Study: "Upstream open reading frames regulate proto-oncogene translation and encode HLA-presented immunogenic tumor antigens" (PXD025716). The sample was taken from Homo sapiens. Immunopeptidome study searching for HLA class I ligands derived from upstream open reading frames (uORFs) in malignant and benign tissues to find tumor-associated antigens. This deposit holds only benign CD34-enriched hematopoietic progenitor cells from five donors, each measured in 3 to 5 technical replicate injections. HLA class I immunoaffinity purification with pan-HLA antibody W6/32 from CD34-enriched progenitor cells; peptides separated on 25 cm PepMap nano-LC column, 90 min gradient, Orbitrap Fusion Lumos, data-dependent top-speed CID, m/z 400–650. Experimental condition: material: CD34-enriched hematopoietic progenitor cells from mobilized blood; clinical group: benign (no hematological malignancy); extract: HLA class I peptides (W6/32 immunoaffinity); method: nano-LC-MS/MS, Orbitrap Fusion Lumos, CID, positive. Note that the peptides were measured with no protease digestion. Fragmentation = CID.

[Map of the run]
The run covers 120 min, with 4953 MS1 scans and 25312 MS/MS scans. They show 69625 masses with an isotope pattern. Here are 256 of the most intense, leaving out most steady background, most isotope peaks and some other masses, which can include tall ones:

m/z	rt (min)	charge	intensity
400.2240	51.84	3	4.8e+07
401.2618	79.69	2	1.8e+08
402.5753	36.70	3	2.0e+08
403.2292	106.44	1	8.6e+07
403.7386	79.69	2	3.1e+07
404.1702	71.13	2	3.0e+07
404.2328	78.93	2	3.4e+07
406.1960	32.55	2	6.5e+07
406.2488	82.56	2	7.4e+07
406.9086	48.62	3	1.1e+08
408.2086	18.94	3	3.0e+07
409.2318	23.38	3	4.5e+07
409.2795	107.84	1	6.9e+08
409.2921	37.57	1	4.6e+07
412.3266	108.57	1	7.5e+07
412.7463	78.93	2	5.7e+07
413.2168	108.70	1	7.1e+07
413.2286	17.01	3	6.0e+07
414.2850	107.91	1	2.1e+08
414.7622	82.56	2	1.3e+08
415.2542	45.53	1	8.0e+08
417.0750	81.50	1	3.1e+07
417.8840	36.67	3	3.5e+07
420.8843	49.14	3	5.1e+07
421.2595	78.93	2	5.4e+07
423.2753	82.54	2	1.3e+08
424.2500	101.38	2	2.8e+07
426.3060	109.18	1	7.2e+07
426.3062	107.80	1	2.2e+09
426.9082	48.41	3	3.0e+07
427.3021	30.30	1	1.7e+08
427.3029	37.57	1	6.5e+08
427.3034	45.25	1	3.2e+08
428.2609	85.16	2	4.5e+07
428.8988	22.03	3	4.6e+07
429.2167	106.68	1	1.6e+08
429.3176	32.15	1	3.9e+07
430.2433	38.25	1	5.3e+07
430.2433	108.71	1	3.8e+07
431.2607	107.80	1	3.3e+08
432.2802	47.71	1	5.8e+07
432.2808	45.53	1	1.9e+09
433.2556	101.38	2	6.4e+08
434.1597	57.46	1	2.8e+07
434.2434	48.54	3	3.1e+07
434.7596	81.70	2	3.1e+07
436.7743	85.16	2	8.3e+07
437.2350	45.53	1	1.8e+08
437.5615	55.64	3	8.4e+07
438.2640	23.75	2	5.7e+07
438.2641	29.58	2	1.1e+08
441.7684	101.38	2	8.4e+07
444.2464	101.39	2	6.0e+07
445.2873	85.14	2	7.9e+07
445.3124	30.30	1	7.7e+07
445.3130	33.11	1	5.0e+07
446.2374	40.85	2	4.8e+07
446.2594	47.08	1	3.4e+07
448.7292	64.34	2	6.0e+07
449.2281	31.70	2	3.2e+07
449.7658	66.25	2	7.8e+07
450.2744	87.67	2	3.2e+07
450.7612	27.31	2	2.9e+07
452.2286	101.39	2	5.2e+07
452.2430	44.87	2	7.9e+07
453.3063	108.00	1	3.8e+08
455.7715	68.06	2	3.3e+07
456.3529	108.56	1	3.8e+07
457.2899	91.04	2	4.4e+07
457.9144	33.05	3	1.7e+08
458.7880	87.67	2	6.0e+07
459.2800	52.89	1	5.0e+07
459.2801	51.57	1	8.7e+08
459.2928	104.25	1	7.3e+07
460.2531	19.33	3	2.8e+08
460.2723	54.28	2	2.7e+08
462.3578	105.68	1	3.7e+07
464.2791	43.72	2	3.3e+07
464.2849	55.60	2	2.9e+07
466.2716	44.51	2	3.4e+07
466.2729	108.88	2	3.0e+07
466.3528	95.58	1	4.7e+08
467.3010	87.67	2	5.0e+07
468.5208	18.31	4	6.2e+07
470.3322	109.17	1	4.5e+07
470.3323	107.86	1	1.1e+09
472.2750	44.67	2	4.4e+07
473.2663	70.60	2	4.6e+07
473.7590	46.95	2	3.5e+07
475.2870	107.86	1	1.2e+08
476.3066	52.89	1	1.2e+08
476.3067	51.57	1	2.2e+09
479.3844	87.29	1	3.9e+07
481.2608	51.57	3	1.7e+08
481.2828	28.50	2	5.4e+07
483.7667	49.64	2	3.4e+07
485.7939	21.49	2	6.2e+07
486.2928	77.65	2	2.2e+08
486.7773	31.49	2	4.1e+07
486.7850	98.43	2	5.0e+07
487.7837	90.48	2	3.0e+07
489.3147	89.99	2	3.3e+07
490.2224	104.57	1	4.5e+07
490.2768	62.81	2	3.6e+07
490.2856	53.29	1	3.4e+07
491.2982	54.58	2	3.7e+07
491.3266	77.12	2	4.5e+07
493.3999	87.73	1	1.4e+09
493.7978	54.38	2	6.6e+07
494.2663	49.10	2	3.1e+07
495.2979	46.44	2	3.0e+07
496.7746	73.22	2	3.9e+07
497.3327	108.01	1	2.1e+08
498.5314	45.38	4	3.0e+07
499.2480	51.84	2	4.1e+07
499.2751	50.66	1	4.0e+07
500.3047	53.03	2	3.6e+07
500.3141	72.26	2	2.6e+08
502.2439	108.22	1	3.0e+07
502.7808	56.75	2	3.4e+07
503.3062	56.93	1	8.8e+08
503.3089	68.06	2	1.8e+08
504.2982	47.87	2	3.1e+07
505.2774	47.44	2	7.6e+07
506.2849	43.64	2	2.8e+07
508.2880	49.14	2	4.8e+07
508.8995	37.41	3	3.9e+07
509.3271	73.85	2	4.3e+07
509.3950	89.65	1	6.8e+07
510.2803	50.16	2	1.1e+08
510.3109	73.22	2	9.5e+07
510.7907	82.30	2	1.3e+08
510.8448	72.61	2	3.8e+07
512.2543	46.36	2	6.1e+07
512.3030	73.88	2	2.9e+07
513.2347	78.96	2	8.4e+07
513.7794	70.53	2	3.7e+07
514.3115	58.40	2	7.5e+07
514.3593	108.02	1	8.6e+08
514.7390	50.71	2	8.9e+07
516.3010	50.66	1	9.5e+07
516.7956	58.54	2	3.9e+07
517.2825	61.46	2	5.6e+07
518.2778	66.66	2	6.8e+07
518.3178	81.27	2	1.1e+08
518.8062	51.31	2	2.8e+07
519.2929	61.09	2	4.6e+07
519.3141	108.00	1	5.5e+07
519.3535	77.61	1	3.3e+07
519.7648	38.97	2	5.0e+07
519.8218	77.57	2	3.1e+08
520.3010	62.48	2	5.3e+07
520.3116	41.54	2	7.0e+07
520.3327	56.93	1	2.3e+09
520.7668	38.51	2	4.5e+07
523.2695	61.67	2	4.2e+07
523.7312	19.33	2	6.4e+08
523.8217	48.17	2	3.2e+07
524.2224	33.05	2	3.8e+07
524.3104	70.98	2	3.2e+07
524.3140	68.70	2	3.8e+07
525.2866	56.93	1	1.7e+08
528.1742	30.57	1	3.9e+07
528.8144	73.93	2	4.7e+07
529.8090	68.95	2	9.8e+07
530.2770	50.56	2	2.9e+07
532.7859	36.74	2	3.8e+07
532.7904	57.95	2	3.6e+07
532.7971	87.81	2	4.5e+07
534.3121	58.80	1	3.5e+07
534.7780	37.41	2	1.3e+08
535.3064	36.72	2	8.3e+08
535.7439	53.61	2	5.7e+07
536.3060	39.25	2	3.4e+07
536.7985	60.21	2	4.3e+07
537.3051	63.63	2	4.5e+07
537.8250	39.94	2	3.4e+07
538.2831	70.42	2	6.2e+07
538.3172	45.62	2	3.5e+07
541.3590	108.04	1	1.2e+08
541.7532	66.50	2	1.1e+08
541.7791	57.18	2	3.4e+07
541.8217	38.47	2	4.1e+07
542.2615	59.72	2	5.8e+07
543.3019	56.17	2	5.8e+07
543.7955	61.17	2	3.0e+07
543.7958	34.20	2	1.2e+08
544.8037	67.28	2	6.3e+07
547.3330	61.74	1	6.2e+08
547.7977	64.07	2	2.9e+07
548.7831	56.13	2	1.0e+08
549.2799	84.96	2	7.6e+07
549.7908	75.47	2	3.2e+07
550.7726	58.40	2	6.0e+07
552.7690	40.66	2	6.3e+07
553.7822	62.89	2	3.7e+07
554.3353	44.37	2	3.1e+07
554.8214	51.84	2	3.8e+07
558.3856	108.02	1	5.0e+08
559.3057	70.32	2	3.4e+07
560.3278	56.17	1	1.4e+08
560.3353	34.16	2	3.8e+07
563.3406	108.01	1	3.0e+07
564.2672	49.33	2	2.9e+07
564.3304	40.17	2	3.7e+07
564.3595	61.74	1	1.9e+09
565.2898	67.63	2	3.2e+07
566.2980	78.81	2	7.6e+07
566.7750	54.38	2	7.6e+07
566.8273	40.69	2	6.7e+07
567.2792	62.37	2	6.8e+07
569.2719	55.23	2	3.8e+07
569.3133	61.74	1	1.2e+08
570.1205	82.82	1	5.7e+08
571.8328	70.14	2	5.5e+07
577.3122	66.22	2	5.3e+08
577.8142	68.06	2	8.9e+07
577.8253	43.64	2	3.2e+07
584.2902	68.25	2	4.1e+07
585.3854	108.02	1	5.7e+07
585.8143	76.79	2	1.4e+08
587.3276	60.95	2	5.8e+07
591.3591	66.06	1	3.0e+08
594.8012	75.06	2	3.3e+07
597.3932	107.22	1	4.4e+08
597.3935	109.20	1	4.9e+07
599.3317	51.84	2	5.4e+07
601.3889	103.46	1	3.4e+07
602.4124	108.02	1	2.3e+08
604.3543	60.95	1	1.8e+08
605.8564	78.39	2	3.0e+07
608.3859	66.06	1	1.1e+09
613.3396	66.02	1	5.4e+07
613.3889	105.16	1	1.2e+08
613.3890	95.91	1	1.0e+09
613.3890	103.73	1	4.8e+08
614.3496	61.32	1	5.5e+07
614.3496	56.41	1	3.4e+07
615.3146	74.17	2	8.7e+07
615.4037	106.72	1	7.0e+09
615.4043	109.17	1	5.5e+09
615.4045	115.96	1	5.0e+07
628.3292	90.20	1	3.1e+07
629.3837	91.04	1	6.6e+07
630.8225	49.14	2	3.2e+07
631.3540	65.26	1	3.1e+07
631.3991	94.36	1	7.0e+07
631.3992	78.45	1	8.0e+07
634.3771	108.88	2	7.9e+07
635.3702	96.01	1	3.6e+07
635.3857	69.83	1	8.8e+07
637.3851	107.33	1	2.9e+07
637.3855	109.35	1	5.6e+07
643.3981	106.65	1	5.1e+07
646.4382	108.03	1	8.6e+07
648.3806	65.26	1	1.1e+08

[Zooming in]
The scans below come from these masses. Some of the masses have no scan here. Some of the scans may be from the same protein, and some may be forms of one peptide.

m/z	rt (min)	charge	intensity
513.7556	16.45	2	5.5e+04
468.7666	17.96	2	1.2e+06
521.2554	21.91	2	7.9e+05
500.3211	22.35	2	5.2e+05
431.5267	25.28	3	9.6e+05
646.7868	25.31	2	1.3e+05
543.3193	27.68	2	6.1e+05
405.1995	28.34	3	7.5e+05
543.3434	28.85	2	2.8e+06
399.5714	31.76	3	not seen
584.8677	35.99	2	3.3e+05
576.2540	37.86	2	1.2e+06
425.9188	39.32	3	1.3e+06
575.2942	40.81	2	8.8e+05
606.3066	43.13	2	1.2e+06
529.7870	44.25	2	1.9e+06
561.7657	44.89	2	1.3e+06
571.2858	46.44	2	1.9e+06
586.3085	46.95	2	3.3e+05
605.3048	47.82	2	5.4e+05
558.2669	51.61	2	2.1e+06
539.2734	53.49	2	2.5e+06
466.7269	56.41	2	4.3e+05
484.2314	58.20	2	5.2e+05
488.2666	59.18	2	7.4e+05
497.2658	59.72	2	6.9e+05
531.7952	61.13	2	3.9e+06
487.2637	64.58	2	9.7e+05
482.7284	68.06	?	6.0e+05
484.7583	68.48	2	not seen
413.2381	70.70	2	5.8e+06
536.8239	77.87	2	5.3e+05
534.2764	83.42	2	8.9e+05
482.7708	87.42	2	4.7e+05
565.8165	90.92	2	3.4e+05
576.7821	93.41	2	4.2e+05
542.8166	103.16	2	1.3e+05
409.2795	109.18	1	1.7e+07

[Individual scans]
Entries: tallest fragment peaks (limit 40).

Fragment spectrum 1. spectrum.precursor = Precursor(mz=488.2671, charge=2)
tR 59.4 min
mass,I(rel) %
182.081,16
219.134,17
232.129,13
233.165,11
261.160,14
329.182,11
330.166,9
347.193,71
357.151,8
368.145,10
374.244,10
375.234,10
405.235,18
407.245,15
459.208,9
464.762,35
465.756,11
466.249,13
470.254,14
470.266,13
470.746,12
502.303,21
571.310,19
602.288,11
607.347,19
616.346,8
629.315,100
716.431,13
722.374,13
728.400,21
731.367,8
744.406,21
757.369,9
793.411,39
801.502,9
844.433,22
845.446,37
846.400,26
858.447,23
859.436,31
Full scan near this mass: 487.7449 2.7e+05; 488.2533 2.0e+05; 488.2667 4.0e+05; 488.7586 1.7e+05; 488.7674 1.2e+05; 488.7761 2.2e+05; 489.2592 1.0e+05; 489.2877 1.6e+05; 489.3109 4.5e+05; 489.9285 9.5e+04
Fragment ions:
y2	232.129
y6	602.288
b2	261.160
b3	374.244
b4	502.303
b5	616.346
b7	744.406
b8	858.447
a2	233.165
Peptide call: FLLQNGANV (very high)
From: Arf-GAP with coiled-coil, ANK repeat and PH domain-containing protein 1 (ACAP1, Q15027) (or a close relative)
Likely interfering peptide: SEIEGIQSL, charge 2, m/z 488.25; its peaks: y2 219.134, b3 330.166, y3 347.193, b4 459.208, b6 629.315, b7 757.369

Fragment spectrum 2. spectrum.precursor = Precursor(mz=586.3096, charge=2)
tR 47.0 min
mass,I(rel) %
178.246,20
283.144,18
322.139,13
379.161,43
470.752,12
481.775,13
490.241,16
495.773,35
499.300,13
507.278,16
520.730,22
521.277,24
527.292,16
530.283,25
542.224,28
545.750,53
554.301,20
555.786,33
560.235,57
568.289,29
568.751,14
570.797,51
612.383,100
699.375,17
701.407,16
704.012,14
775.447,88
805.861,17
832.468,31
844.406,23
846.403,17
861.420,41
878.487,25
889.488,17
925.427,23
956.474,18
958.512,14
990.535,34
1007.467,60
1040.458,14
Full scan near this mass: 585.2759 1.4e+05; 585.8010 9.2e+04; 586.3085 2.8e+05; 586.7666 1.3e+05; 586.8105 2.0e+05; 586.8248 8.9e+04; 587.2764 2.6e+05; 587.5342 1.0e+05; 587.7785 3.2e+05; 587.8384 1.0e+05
Fragment ions:
y5	560.235
b5	499.300
b6	612.383
b7	775.447
b8	832.468
b9	889.488
b10	990.535
b10^2	495.773
y3-H2O	322.139
y4-H2O	379.161
y5-H2O	542.224
Peptide call: ARLSAIYGGTY (very high)
From: Rab GDP dissociation inhibitor beta (GDI2, P50395) (or a close relative)

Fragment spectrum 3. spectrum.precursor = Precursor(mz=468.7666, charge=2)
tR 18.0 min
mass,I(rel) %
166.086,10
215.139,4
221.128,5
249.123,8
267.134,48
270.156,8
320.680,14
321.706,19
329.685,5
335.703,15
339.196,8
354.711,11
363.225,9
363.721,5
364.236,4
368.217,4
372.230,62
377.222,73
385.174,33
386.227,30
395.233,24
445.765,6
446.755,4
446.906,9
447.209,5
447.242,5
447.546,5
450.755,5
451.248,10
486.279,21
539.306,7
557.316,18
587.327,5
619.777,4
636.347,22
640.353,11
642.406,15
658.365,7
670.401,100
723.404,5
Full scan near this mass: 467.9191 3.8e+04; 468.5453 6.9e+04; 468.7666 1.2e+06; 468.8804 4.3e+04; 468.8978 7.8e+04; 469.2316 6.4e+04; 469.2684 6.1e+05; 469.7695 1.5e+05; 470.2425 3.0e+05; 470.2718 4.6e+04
Fragment ions:
y1	166.086
y2	267.134
y7	723.404
b5	486.279
b6	557.316
b7	670.401
b7^2	335.703
b8^2	386.227
y2-H2O	249.123
b6-H2O	539.306
b6-H2O^2	270.156
b8-H2O^2	377.222
a7	642.406
IT internal	215.139
Peptide call: GRSGKAITF (very high)
From: Probable ATP-dependent RNA helicase DDX47 (DDX47, Q9H0S4)

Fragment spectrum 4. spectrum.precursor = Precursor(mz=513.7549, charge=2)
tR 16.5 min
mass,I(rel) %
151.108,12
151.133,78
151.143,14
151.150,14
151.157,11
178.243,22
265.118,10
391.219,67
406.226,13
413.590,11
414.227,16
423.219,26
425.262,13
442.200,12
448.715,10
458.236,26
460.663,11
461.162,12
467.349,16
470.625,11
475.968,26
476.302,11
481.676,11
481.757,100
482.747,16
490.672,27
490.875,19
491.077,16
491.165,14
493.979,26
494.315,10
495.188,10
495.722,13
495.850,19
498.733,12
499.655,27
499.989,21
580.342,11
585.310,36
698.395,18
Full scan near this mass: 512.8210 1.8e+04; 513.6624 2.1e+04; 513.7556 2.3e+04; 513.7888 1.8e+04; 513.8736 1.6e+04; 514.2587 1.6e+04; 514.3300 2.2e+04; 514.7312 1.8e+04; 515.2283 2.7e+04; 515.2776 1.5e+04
Fragment ions:
y3	442.200
b6	585.310
b7	698.395
b8^2	423.219
y2-CH4SO	265.118
parent-CH4SO^2	481.757
Peptide call: GRKGADIM(ox)Y (high)
From: ADP/ATP translocase 3 (SLC25A6, P12236) (or a close relative)

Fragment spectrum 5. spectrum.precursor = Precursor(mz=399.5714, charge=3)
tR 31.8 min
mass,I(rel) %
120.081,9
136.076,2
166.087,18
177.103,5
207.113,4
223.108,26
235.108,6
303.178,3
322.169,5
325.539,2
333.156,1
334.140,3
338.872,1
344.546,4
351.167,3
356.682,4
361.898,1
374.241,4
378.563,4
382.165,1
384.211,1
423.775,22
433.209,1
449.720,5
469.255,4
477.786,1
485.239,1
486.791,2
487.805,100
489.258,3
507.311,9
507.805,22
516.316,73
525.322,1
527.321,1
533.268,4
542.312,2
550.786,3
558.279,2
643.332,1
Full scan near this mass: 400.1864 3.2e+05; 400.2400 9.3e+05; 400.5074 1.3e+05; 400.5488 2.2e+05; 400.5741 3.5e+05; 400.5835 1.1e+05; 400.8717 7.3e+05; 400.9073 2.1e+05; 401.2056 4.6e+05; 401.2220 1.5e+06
Fragment ions:
y1	166.087
y2	223.108
y3	351.167
b6^2	374.241
b7^2	423.775
b8^2	487.805
b9^2	516.316
y3-H2O	333.156
y3-NH3	334.140
y4-NH3	433.209
b9-H2O^2	507.311
b9-NH3^2	507.805
Imm-F	120.081
Peptide call: RRHALIVQGF (high)
From: General transcription factor 3C polypeptide 3 (GTF3C3, Q9Y5Q9)

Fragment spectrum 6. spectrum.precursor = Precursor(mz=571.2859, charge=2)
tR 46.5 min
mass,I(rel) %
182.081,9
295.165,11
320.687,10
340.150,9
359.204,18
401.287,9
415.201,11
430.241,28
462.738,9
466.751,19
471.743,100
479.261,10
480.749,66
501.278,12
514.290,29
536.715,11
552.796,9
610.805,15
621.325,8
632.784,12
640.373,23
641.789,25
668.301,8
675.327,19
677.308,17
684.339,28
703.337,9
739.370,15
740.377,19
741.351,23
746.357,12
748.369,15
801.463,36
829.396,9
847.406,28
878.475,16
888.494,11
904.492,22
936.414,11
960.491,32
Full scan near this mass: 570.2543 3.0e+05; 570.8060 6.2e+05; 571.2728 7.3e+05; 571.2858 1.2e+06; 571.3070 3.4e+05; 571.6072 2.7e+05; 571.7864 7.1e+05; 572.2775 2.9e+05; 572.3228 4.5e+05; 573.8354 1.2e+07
Fragment ions:
y1	182.081
y2	295.165
b7	675.327
b8	746.357
b9	847.406
b10	960.491
b10^2	480.749
b9-H2O	829.396
b9-H2O^2	415.201
b10-H2O^2	471.743
Peptide call: GRGAFGEATLY (high)
From: Serine/threonine-protein kinase Nek9 (NEK9, Q8TD19)
Likely interfering peptide: VYTRPAISSF, charge 2, m/z 570.81; its peaks: y3 340.150, y6 621.325, b7 801.463, y8 878.475, b8 888.494

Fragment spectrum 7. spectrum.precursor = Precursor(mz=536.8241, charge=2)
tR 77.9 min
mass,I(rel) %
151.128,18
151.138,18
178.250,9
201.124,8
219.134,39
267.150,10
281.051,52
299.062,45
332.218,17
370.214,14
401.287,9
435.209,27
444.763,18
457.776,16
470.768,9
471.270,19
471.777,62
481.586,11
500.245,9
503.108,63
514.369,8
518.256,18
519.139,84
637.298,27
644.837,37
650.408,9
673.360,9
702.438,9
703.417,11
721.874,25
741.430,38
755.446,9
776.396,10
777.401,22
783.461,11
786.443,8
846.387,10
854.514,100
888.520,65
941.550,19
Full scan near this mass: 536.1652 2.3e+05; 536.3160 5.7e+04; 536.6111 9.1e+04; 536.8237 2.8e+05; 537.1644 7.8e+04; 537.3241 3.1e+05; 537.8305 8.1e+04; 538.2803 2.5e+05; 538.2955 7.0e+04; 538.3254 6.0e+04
Fragment ions:
y2	219.134
y3	332.218
y6	702.438
y7	888.520
y7^2	444.763
b6	741.430
b7	854.514
b8	941.550
y2-H2O	201.124
Peptide call: AIWKELISL (very high)
From: Telomere-associated protein RIF1 (RIF1, Q5UIP0)

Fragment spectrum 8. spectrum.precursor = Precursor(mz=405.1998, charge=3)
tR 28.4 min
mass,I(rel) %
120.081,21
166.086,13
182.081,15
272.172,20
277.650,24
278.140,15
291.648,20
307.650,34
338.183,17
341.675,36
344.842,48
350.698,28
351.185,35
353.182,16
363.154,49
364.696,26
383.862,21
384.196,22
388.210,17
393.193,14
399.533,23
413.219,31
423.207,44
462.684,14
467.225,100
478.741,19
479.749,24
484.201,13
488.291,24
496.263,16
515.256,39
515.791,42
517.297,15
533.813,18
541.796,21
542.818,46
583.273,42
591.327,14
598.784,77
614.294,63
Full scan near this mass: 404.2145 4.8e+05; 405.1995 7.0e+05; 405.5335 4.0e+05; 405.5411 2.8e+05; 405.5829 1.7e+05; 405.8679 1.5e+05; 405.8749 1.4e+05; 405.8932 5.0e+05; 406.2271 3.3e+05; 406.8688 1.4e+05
Fragment ions:
y1	182.081
y2	338.183
y3	467.225
y4	614.294
y4^2	307.650
y7^2	478.741
b4-NH3	484.201
b5-NH3	583.273
b5-H2O^2	291.648
Imm-F	120.081
Peptide call: QEKDVFERY (very high)
From: Cullin-3 (CUL3, Q13618)

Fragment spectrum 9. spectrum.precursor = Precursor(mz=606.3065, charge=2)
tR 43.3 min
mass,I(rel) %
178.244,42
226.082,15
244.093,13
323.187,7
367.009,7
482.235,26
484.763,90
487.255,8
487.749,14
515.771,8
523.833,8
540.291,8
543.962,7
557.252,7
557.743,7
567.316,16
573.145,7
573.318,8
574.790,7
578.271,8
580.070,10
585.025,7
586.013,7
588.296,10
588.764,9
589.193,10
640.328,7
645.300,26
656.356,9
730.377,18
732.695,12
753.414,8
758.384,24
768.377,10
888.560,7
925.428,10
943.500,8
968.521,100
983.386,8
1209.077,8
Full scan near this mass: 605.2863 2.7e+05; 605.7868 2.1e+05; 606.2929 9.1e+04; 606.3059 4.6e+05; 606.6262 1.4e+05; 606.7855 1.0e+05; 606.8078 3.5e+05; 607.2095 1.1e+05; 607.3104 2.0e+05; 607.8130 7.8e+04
Fragment ions:
y4	482.235
y5	645.300
y6	758.384
y8	968.521
y8^2	484.763
b2	244.093
b5	567.316
b6	730.377
b8	943.500
b9^2	515.771
b2-H2O	226.082
Peptide call: NEPILYGRSY (very high)
From: DNA dC->dU-editing enzyme APOBEC-3B (APOBEC3B, Q9UH17) (or a close relative)

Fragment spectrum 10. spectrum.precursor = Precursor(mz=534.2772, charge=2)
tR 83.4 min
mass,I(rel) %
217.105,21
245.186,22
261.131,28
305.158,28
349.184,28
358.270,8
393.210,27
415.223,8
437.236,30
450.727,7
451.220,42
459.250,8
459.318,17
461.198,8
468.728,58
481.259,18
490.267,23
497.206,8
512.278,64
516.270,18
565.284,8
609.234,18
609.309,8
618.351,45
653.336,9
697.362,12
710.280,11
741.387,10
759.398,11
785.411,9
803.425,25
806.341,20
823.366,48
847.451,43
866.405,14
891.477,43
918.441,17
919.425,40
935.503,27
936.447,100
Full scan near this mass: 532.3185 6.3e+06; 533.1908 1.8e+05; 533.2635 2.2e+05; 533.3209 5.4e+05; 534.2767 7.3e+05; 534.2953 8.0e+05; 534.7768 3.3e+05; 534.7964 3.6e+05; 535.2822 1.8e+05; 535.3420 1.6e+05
Fragment ions:
y2	245.186
y3	358.270
y4	459.318
b5	609.234
b6	710.280
b7	823.366
b8	936.447
b7-NH3	806.341
b8-H2O	918.441
b8-NH3	919.425
Peptide call: FMDNTTLLI (high) or FGGAEM(ox)TLLI (very low)
The fragments do not clearly separate these candidates.
From: Serine/threonine-protein kinase Nek9 (NEK9, Q8TD19)

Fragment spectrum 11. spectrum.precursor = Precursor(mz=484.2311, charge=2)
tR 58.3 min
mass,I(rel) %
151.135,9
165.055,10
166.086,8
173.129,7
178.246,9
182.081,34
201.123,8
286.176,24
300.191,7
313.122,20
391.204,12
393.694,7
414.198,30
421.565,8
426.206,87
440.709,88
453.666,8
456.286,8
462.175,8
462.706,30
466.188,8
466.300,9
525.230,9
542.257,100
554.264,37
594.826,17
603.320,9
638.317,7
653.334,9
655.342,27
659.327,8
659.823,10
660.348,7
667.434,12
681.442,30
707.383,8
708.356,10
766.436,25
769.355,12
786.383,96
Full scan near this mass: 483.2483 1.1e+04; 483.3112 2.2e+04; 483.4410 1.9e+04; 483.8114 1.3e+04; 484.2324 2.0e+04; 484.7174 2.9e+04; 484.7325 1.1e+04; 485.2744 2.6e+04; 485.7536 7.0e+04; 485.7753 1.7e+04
Fragment ions:
y1	182.081
y2	313.122
y3	426.206
y5	554.264
y6	653.334
b4	414.198
b6	542.257
b7	655.342
b8	786.383
b6-NH3	525.230
b7-NH3	638.317
b8-NH3	769.355
Peptide call: NEAVGALMY (very high)
From: C-terminal-binding protein 1 (CTBP1, Q13363)

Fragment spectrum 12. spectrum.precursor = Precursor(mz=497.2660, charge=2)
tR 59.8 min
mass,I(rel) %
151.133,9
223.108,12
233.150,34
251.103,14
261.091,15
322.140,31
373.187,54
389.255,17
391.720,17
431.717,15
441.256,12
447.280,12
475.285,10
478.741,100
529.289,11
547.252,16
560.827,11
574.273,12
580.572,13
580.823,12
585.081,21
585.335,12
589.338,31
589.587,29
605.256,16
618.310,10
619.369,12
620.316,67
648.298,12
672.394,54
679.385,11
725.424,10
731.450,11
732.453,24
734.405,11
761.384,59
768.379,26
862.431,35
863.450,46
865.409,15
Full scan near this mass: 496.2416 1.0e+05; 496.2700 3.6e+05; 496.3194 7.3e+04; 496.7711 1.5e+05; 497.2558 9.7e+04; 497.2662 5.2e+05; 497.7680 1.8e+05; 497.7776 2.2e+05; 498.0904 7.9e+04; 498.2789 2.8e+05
Fragment ions:
y2	233.150
y4	447.280
y6	672.394
b2	251.103
b3	322.140
b5	547.252
b6	648.298
b7	761.384
b8	862.431
y7-H2O	725.424
a2	223.108
Peptide call: SYAPQTITI (very high)
From: Sialic acid-binding Ig-like lectin 5 (SIGLEC5, O15389)

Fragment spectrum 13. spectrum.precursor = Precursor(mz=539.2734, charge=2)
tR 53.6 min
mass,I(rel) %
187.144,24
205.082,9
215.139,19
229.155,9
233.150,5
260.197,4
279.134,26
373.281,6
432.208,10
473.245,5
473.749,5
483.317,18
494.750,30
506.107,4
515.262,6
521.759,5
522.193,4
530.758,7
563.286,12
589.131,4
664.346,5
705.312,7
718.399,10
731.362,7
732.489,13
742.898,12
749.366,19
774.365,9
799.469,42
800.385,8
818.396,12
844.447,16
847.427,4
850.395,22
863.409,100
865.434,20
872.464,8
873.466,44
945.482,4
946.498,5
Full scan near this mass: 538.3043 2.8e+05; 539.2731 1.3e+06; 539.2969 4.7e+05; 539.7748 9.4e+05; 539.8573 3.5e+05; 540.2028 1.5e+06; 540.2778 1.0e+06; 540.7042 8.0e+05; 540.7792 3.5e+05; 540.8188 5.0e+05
Fragment ions:
y2	205.082
y5	563.286
y6	749.366
y7	863.409
y7^2	432.208
b2	215.139
b4	515.262
b7	873.466
b8^2	494.750
y6-H2O	731.362
a2	187.144
parent-NH3^2	530.758
Peptide call: TLNWKMVDA (very high)
From: Thymidylate kinase (DTYMK, P23919)

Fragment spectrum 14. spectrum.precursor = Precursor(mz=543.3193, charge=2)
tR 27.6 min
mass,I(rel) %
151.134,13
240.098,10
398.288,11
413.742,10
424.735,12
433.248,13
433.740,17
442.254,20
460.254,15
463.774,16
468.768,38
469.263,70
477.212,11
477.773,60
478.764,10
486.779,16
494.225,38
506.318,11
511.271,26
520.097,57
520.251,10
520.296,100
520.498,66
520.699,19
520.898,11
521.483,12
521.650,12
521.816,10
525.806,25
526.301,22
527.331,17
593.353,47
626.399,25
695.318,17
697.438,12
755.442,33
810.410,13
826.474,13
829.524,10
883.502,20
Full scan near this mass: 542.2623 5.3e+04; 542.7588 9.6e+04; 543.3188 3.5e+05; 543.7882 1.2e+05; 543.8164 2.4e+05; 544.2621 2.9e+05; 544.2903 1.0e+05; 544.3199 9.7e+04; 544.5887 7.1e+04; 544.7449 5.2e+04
Fragment ions:
b3	398.288
b4	527.331
b5	626.399
b6	755.442
b7	883.502
b7^2	442.254
b8^2	477.773
b7-H2O^2	433.248
b7-NH3^2	433.740
b8-H2O^2	468.768
b8-NH3^2	469.263
Peptide call: KRIEVEQAL (very high)
From: Mitogen-activated protein kinase 1 (MAPK1, P28482)

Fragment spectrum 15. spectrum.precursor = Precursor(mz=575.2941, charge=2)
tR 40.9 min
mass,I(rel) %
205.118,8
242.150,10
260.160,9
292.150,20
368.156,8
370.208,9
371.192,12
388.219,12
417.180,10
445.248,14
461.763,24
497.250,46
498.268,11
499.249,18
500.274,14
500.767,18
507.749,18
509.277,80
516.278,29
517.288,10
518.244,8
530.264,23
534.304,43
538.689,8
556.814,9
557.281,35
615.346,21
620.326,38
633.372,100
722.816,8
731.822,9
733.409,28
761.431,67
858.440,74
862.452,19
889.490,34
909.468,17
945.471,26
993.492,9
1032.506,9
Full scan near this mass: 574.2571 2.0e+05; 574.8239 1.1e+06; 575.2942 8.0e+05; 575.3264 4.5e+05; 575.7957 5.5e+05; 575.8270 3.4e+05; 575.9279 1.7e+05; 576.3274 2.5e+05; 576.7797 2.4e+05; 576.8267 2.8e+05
Fragment ions:
y2	205.118
y3	292.150
y6	620.326
y7	733.409
y8	862.452
y9	993.492
y9^2	497.250
b4	417.180
b5	530.264
b8	858.440
b9	945.471
b10	1032.506
b10-H2O^2	507.749
EIKE internal	500.274
Peptide call: GVMEIKEASSV (very high)
From: Myeloid cell nuclear differentiation antigen (MNDA, P41218)
Likely interfering peptide: RYTIVQQQI, charge 2, m/z 574.82; its peaks: y2 260.160, y3 388.219, y4 516.278, b4 534.304, y5 615.346, b5 633.372, b6 761.431, b7 889.490

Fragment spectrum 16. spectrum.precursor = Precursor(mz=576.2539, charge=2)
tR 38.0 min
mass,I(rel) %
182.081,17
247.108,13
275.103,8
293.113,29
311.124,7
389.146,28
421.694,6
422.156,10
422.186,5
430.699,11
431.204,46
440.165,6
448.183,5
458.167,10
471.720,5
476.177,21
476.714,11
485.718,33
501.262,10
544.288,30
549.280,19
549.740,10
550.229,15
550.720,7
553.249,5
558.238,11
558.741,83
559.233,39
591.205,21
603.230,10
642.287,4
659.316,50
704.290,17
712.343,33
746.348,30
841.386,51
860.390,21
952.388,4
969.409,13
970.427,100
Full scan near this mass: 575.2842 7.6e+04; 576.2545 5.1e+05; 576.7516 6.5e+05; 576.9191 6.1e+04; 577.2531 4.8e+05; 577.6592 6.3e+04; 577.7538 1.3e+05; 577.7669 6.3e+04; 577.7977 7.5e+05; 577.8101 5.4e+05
Fragment ions:
y1	182.081
y2	311.124
y3	440.165
y4	603.230
b5	549.280
b6	712.343
b7	841.386
b8	970.427
b8^2	485.718
y2-H2O	293.113
y3-H2O	422.156
b8-H2O^2	476.714
Peptide call: GRTSFYEEY (very high)
From: GDH/6PGL endoplasmic bifunctional protein (H6PD, O95479)

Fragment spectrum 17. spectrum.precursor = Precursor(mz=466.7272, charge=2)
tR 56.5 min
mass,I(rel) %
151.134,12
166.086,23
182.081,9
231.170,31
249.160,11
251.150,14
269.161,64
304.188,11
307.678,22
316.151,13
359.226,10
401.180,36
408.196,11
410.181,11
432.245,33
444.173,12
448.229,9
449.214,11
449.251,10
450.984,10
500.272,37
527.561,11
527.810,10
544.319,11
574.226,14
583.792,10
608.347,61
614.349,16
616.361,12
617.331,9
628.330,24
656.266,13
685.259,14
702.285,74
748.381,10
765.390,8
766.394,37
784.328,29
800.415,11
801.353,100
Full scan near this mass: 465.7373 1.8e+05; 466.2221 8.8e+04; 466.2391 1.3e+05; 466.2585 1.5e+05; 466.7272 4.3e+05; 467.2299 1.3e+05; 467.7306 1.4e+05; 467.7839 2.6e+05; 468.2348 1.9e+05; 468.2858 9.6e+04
Fragment ions:
y2	231.170
y3	359.226
b5	574.226
b6	702.285
b7	801.353
b6-NH3	685.259
b7-NH3	784.328
Peptide call: SWDNAQVI (low) or SWDNAQVL (low)
Mass alone cannot separate the I and L versions.
From: Ras-related protein Rab-3B (RAB3B, P20337) (or a close relative)

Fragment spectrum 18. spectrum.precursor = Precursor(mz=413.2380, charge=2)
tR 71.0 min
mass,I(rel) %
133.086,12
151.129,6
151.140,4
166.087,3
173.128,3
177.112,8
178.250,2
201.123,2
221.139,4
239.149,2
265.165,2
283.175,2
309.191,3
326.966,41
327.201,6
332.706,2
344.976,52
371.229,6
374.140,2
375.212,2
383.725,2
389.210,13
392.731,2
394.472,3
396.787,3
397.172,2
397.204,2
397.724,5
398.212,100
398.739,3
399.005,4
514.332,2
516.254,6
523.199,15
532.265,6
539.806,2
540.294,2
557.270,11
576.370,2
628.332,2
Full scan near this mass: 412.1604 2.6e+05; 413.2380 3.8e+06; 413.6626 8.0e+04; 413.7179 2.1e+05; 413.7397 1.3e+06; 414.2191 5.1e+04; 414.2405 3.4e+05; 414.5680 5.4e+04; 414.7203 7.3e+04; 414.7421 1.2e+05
Fragment ions: no assignments
Peptide call: no peptide assigned

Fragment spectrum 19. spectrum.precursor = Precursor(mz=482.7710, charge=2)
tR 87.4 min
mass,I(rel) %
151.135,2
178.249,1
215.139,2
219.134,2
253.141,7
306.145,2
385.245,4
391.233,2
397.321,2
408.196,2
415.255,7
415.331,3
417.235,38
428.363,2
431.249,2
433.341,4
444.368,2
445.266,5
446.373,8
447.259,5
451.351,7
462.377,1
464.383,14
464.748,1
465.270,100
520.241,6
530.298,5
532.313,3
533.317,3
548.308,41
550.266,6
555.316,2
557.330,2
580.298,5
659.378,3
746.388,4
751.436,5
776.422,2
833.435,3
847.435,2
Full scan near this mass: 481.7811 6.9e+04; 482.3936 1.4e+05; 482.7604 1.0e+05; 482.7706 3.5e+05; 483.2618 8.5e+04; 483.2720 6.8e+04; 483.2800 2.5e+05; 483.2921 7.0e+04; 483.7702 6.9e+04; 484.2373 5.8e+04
Fragment ions:
y4	417.235
y5	580.298
b4	385.245
b5	548.308
b7	776.422
b8	833.435
b5-H2O	530.298
Peptide call: SLLAYDLGL (very high)
From: Myeloid cell nuclear differentiation antigen (MNDA, P41218)
Likely interfering peptide: SAFPFPVTV, charge 2, m/z 482.76; its peaks: y2 219.134, b3 306.145, y4 415.255, b5 550.266, y6 659.378, b7 746.388, b8 847.435

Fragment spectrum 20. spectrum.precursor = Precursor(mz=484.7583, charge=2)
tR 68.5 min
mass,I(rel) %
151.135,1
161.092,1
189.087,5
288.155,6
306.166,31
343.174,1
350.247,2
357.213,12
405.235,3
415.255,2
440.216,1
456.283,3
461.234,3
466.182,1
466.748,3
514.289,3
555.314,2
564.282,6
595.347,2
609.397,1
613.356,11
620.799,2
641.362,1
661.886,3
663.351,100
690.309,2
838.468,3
Fragment ions:
y3	306.166
y4	405.235
b5	564.282
b6	663.351
y3-H2O	288.155
ST-CO internal	161.092
ST internal	189.087
Peptide call: FTPAFVSTV (high)
From: Ras-related protein Rab-3B (RAB3B, P20337) (or a close relative)
Likely interfering peptide: LLASEVPQL, charge 2, m/z 485.28; its peaks: y3 357.213, y4 456.283, b5 514.289, b6 613.356, b8 838.468

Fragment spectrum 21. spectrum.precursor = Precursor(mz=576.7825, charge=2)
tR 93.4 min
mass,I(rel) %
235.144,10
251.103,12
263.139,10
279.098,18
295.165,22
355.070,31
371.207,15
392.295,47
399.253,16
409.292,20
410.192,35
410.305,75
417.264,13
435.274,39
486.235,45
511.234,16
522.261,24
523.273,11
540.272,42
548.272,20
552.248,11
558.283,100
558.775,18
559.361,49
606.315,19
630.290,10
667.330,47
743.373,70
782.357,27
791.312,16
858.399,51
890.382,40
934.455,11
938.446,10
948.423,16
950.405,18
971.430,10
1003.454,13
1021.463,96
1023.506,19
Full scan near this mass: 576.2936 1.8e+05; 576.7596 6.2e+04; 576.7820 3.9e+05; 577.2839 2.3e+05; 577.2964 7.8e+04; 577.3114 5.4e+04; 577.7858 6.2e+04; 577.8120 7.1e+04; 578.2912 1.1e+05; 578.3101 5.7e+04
Fragment ions:
y2	295.165
y3	410.192
y4	523.273
y6	667.330
y7	782.357
b3	371.207
b4	486.235
b6	630.290
b7	743.373
b8	858.399
b9	1021.463
b9-H2O	1003.454
Peptide call: ALWDSGLDYL (very high)
From: Xaa-Pro aminopeptidase 1 (XPNPEP1, Q9NQW7)

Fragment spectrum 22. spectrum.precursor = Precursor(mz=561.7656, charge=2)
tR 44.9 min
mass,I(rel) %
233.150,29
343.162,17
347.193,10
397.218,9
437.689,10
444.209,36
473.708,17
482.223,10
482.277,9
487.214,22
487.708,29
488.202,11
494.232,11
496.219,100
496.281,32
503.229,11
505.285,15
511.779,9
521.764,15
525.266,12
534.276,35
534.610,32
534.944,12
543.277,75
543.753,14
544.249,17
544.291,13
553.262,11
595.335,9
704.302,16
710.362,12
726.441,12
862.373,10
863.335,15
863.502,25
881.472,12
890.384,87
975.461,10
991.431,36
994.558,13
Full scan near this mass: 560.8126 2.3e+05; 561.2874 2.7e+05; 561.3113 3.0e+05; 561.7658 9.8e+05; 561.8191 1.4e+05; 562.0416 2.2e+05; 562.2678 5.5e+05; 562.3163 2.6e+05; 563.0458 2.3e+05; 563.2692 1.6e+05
Fragment ions:
y2	233.150
b4	503.229
b6	704.302
b7	890.384
b8	991.431
b8^2	496.219
b8-H2O^2	487.214
b8-NH3^2	487.708
Peptide call: KQMDSNWTL (very high)
From: Xaa-Pro aminopeptidase 1 (XPNPEP1, Q9NQW7)

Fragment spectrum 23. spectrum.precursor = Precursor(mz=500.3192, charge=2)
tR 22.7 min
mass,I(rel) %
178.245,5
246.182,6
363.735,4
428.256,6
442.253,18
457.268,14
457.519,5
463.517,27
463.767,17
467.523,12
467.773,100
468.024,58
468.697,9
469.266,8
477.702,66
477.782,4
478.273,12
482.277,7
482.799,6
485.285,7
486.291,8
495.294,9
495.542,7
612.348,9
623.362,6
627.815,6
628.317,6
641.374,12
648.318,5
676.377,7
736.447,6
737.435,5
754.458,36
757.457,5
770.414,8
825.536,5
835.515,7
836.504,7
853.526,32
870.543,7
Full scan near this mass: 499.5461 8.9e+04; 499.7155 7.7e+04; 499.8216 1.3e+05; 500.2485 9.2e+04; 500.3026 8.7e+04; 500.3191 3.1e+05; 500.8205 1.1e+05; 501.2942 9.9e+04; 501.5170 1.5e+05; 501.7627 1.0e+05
Fragment ions:
y2	246.182
b6	641.374
b7	754.458
b8	853.526
b6-H2O	623.362
b7-H2O	736.447
b7-NH3	737.435
b8-H2O	835.515
b8-NH3	836.504
a8	825.536
Peptide call: QRVSGILVK (high)
From: Cleavage and polyadenylation specificity factor subunit 3 (CPSF3, Q9UKF6)

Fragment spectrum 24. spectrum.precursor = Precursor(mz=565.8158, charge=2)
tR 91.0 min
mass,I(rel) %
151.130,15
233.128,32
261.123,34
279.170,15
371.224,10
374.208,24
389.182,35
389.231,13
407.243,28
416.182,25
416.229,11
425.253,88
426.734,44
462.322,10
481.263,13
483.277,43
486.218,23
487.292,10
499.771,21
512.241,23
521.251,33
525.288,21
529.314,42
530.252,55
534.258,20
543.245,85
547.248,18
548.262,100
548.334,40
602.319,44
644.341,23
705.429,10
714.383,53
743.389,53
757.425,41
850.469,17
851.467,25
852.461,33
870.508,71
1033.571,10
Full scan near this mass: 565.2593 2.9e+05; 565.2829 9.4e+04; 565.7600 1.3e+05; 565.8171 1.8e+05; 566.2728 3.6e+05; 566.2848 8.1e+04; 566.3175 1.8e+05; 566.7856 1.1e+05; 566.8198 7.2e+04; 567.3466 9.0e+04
Fragment ions:
y2	279.170
y3	416.229
y4	529.314
y5	644.341
y6	757.425
y7	870.508
y8	1033.571
b2	261.123
b3	374.208
b4	487.292
b5	602.319
b7	852.461
b7^2	426.734
b8^2	483.277
a2	233.128
Peptide call: PYLLDLHLF (very high)
From: ATP-dependent RNA helicase DDX54 (DDX54, Q8TDD1)

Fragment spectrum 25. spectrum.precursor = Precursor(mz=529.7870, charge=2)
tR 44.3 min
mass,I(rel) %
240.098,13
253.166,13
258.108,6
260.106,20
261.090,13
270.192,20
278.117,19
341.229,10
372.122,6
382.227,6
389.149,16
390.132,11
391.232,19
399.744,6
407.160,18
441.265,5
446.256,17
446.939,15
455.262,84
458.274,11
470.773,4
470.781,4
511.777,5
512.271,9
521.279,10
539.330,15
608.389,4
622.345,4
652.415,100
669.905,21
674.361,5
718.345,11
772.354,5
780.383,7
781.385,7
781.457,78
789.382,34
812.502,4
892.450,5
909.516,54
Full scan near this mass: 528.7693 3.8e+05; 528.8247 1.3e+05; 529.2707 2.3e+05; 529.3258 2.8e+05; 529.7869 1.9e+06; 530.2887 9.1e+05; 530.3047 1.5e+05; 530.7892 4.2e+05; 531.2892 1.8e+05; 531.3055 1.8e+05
Fragment ions:
y2	278.117
y3	407.160
y6	718.345
y7	789.382
b2	270.192
b3	341.229
b5	539.330
b6	652.415
b7	781.457
b7^2	391.232
b8	909.516
b8^2	455.262
y2-H2O	260.106
y2-NH3	261.090
y3-H2O	389.149
y3-NH3	390.132
y7-NH3	772.354
b2-NH3	253.166
b7-H2O^2	382.227
b8-H2O^2	446.256
parent-NH3^2	521.279
EQ-H2O internal	240.098
EQ internal	258.108
Peptide call: IRAPTIEQM (very high)
From: Mitogen-activated protein kinase 1 (MAPK1, P28482)

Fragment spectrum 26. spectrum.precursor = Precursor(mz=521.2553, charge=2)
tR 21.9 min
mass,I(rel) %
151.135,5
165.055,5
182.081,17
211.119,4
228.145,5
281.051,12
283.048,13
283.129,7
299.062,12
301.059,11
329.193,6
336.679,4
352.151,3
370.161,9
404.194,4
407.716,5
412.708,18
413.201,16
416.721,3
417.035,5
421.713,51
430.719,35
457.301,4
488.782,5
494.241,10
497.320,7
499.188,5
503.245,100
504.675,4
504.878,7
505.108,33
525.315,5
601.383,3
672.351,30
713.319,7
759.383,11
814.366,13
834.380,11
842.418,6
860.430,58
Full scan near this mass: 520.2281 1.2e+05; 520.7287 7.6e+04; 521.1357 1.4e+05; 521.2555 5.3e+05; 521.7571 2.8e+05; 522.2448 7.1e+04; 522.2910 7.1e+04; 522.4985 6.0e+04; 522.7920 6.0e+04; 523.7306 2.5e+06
Fragment ions:
y1	182.081
y2	283.129
y3	370.161
y6	713.319
y7	814.366
b2	228.145
b3	329.193
b5	525.315
b6	672.351
b6^2	336.679
b7	759.383
b8	860.430
b8^2	430.719
y3-H2O	352.151
y4-H2O	499.188
b2-NH3	211.119
b8-H2O	842.418
b8-H2O^2	421.713
a5	497.320
Peptide call: ARTPVM(ox)STY (very high)
From: Puromycin-sensitive aminopeptidase (NPEPPS, P55786)

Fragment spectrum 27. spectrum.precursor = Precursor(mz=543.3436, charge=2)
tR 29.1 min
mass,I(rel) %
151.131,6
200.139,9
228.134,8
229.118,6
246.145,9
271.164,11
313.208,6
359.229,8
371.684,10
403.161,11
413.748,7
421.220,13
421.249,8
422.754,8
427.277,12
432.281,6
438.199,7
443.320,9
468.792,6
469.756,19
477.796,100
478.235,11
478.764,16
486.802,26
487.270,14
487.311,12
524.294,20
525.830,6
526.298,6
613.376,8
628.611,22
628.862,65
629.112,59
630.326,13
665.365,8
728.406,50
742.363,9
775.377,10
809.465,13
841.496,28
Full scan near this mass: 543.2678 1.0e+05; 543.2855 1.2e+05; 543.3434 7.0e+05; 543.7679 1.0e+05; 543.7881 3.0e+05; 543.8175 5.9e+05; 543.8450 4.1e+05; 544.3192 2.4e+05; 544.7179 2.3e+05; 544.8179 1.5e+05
Fragment ions:
y4	432.281
b2	313.208
b4^2	271.164
b7^2	413.748
b8^2	477.796
b4-NH3	524.294
b7-NH3	809.465
b8-H2O^2	468.792
Peptide call: RRIDITAKL (very high)
From: Non-homologous end joining factor IFFO1 (IFFO1, Q0D2I5) (or a close relative)

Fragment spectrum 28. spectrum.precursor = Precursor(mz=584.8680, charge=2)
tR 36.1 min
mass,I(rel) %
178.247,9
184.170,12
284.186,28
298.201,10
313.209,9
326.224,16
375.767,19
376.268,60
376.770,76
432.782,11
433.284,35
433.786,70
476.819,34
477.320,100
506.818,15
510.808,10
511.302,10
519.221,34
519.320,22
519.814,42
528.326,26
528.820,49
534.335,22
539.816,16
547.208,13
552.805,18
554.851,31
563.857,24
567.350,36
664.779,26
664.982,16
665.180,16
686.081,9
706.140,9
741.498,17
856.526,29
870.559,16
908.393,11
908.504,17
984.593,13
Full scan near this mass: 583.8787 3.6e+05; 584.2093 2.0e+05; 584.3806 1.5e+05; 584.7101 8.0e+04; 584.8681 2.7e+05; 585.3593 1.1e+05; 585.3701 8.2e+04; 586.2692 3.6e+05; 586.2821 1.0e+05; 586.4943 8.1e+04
Fragment ions: no assignments
Peptide call: not identified

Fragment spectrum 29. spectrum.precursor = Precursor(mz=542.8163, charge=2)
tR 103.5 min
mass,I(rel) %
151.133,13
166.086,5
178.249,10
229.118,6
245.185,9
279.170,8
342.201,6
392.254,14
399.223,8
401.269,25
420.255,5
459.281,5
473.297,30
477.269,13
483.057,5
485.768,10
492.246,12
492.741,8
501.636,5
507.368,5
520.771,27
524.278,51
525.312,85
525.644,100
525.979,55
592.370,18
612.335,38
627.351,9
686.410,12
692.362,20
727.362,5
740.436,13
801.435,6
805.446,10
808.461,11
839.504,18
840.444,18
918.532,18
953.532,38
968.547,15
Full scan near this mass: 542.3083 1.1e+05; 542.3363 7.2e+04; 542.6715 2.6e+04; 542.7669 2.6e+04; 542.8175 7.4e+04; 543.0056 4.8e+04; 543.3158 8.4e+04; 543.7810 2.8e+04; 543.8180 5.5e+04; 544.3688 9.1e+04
Fragment ions:
y2	245.185
y4	473.297
y7	686.410
y8	801.435
b4	399.223
b7	612.335
b8	727.362
b9	840.444
b10	953.532
LLD internal	342.201
Peptide call: GLLDGGVDILL (very high)
From: Methionine synthase (MTR, Q99707)
Likely interfering peptide: SYLQSLLLF, charge 2, m/z 542.31; its peaks: y1 166.086, y2 279.170, y3 392.254, b4 492.246, y5 592.370, b6 692.362, b7 805.446, b8 918.532

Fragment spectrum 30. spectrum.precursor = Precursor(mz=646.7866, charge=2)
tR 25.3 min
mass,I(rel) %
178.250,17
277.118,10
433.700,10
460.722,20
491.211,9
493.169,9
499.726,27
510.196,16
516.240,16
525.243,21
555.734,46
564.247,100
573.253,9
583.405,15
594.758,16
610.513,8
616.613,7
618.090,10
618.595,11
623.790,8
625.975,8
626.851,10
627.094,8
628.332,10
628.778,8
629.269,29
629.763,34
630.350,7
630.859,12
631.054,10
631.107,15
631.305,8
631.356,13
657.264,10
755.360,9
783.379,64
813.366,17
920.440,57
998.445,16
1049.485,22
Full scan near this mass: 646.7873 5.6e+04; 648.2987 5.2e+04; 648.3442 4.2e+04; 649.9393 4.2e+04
Fragment ions:
y6	783.379
y7	920.440
y7^2	460.722
y8	1049.485
y8^2	525.243
b4	510.196
b5	657.264
b6	813.366
b8	998.445
b8^2	499.726
b9^2	564.247
y2-H2O	277.118
y8-H2O^2	516.240
b4-NH3	493.169
b8-NH3^2	491.211
b9-NH3^2	555.734
a5	629.269
Peptide call: NEEHFRGQEF (very high)
From: Methionine synthase (MTR, Q99707)

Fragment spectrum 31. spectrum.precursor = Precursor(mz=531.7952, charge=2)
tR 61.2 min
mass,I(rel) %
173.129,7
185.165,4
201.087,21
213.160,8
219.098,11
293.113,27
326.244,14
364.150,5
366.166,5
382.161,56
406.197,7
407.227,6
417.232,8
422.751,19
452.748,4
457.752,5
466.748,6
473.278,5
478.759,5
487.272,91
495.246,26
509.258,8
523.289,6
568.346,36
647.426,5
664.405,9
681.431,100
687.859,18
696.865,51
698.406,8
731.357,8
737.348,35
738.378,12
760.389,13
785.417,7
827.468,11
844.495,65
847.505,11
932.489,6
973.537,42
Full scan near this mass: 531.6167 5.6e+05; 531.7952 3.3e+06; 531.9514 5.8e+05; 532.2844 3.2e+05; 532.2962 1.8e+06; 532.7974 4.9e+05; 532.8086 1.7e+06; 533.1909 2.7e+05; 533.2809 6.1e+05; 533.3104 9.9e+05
Fragment ions:
y2	219.098
y3	382.161
y4	495.246
y6	737.348
b2	213.160
b3	326.244
b5	568.346
b6	681.431
b7	844.495
b8	973.537
y2-H2O	201.087
y3-H2O	364.150
b6-NH3	664.405
b7-NH3	827.468
a2	185.165
YE internal	293.113
IYE internal	406.197
Peptide call: VIINQIYEA (very high)
From: Arf-GAP with coiled-coil, ANK repeat and PH domain-containing protein 1 (ACAP1, Q15027)

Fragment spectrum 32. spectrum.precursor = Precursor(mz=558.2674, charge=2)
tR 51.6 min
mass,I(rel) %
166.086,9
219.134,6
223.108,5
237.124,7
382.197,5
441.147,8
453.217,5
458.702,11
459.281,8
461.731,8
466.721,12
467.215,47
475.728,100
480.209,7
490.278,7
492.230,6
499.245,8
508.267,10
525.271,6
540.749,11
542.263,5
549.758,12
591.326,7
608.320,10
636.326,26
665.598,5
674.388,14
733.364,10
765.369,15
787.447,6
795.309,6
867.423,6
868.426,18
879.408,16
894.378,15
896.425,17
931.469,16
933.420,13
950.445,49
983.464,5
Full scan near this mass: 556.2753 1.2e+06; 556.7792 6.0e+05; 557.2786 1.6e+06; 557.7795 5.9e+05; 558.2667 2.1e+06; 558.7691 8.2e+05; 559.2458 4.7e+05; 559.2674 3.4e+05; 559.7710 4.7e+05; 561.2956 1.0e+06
Fragment ions:
y1	166.086
y2	237.124
y4	480.209
b4	508.267
b5	636.326
b6	765.369
b7	879.408
b8	950.445
b8^2	475.728
b8-NH3	933.420
b8-H2O^2	466.721
b8-NH3^2	467.215
parent-NH3^2	549.758
Peptide call: GRFFQENAF (very high)
From: Leucine-rich repeat-containing protein 70 (LRRC70, Q7Z2Q7)

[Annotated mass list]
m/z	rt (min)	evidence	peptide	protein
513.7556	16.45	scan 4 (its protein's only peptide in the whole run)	GRKGADIM(ox)Y	SLC25A6 (or a close relative) (rests on one peptide)
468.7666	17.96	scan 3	GRSGKAITF	DDX47
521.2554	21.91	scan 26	ARTPVM(ox)STY	NPEPPS
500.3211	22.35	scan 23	QRVSGILVK	CPSF3
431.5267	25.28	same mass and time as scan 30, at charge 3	NEEHFRGQEF	MTR
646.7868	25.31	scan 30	NEEHFRGQEF	MTR
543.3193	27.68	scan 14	KRIEVEQAL	MAPK1
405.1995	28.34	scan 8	QEKDVFERY	CUL3
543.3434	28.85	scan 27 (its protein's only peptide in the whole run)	RRIDITAKL	IFFO1 (or a close relative) (rests on one peptide)
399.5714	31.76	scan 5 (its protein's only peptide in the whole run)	RRHALIVQGF	GTF3C3 (rests on one peptide)
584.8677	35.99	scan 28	no label	-
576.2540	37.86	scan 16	GRTSFYEEY	H6PD
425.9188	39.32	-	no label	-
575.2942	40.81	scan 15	GVMEIKEASSV	MNDA
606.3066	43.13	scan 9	NEPILYGRSY	APOBEC3B (or a close relative)
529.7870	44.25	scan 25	IRAPTIEQM	MAPK1
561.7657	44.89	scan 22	KQMDSNWTL	XPNPEP1
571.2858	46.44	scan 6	GRGAFGEATLY	NEK9
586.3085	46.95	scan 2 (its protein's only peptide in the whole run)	ARLSAIYGGTY	GDI2 (or a close relative) (rests on one peptide)
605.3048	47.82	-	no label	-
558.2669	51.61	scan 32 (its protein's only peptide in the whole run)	GRFFQENAF	LRRC70 (rests on one peptide)
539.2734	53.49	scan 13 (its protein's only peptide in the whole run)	TLNWKMVDA	DTYMK (rests on one peptide)
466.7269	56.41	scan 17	SWDNAQVI (I or L uncertain)	RAB3B (or a close relative)
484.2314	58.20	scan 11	NEAVGALMY	CTBP1
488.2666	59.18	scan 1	FLLQNGANV	ACAP1 (or a close relative)
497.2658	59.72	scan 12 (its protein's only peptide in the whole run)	SYAPQTITI	SIGLEC5 (rests on one peptide)
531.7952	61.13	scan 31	VIINQIYEA	ACAP1
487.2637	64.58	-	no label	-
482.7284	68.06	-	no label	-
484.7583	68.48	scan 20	FTPAFVSTV	RAB3B (or a close relative)
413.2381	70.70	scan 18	probably a PEG-type polymer or detergent, one of a series with steps of C2H4O	-
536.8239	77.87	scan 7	AIWKELISL	RIF1
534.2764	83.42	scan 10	FMDNTTLLI	NEK9
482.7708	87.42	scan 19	SLLAYDLGL	MNDA
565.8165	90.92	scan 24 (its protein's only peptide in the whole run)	PYLLDLHLF	DDX54 (rests on one peptide)
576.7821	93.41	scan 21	ALWDSGLDYL	XPNPEP1
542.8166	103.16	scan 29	GLLDGGVDILL	MTR
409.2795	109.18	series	probably a PEG-type polymer or detergent, one of a series with steps of C2H4O	-

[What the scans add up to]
- Scans 1 and 31: 2 peptides of Arf-GAP with coiled-coil, ANK repeat and PH domain-containing protein 1 (ACAP1, Q15027). These scans cover residues 479-487 and 625-633 of its 740 residues. 1 of the peptides could also come from a close relative.
- Scans 6 and 10: 2 peptides of Serine/threonine-protein kinase Nek9 (NEK9, Q8TD19). These scans cover residues 59-69 and 118-126 of its 979 residues.
- Scans 14 and 25: 2 peptides of Mitogen-activated protein kinase 1 (MAPK1, P28482). These scans cover residues 90-98 and 300-308 of its 360 residues.
- Scans 15 and 19: 2 peptides of Myeloid cell nuclear differentiation antigen (MNDA, P41218). These scans cover residues 27-35 and 276-286 of its 407 residues.
- Scans 17 and 20: 2 peptides of Ras-related protein Rab-3B (RAB3B, P20337). These scans cover residues 47-55 and 124-131 of its 219 residues. Each could also come from a close relative.
- Scans 21 and 22: 2 peptides of Xaa-Pro aminopeptidase 1 (XPNPEP1, Q9NQW7). These scans cover residues 84-92 and 475-484 of its 623 residues.
- Scans 29 and 30: 2 peptides of Methionine synthase (MTR, Q99707). These scans cover residues 47-56 and 182-192 of its 1265 residues.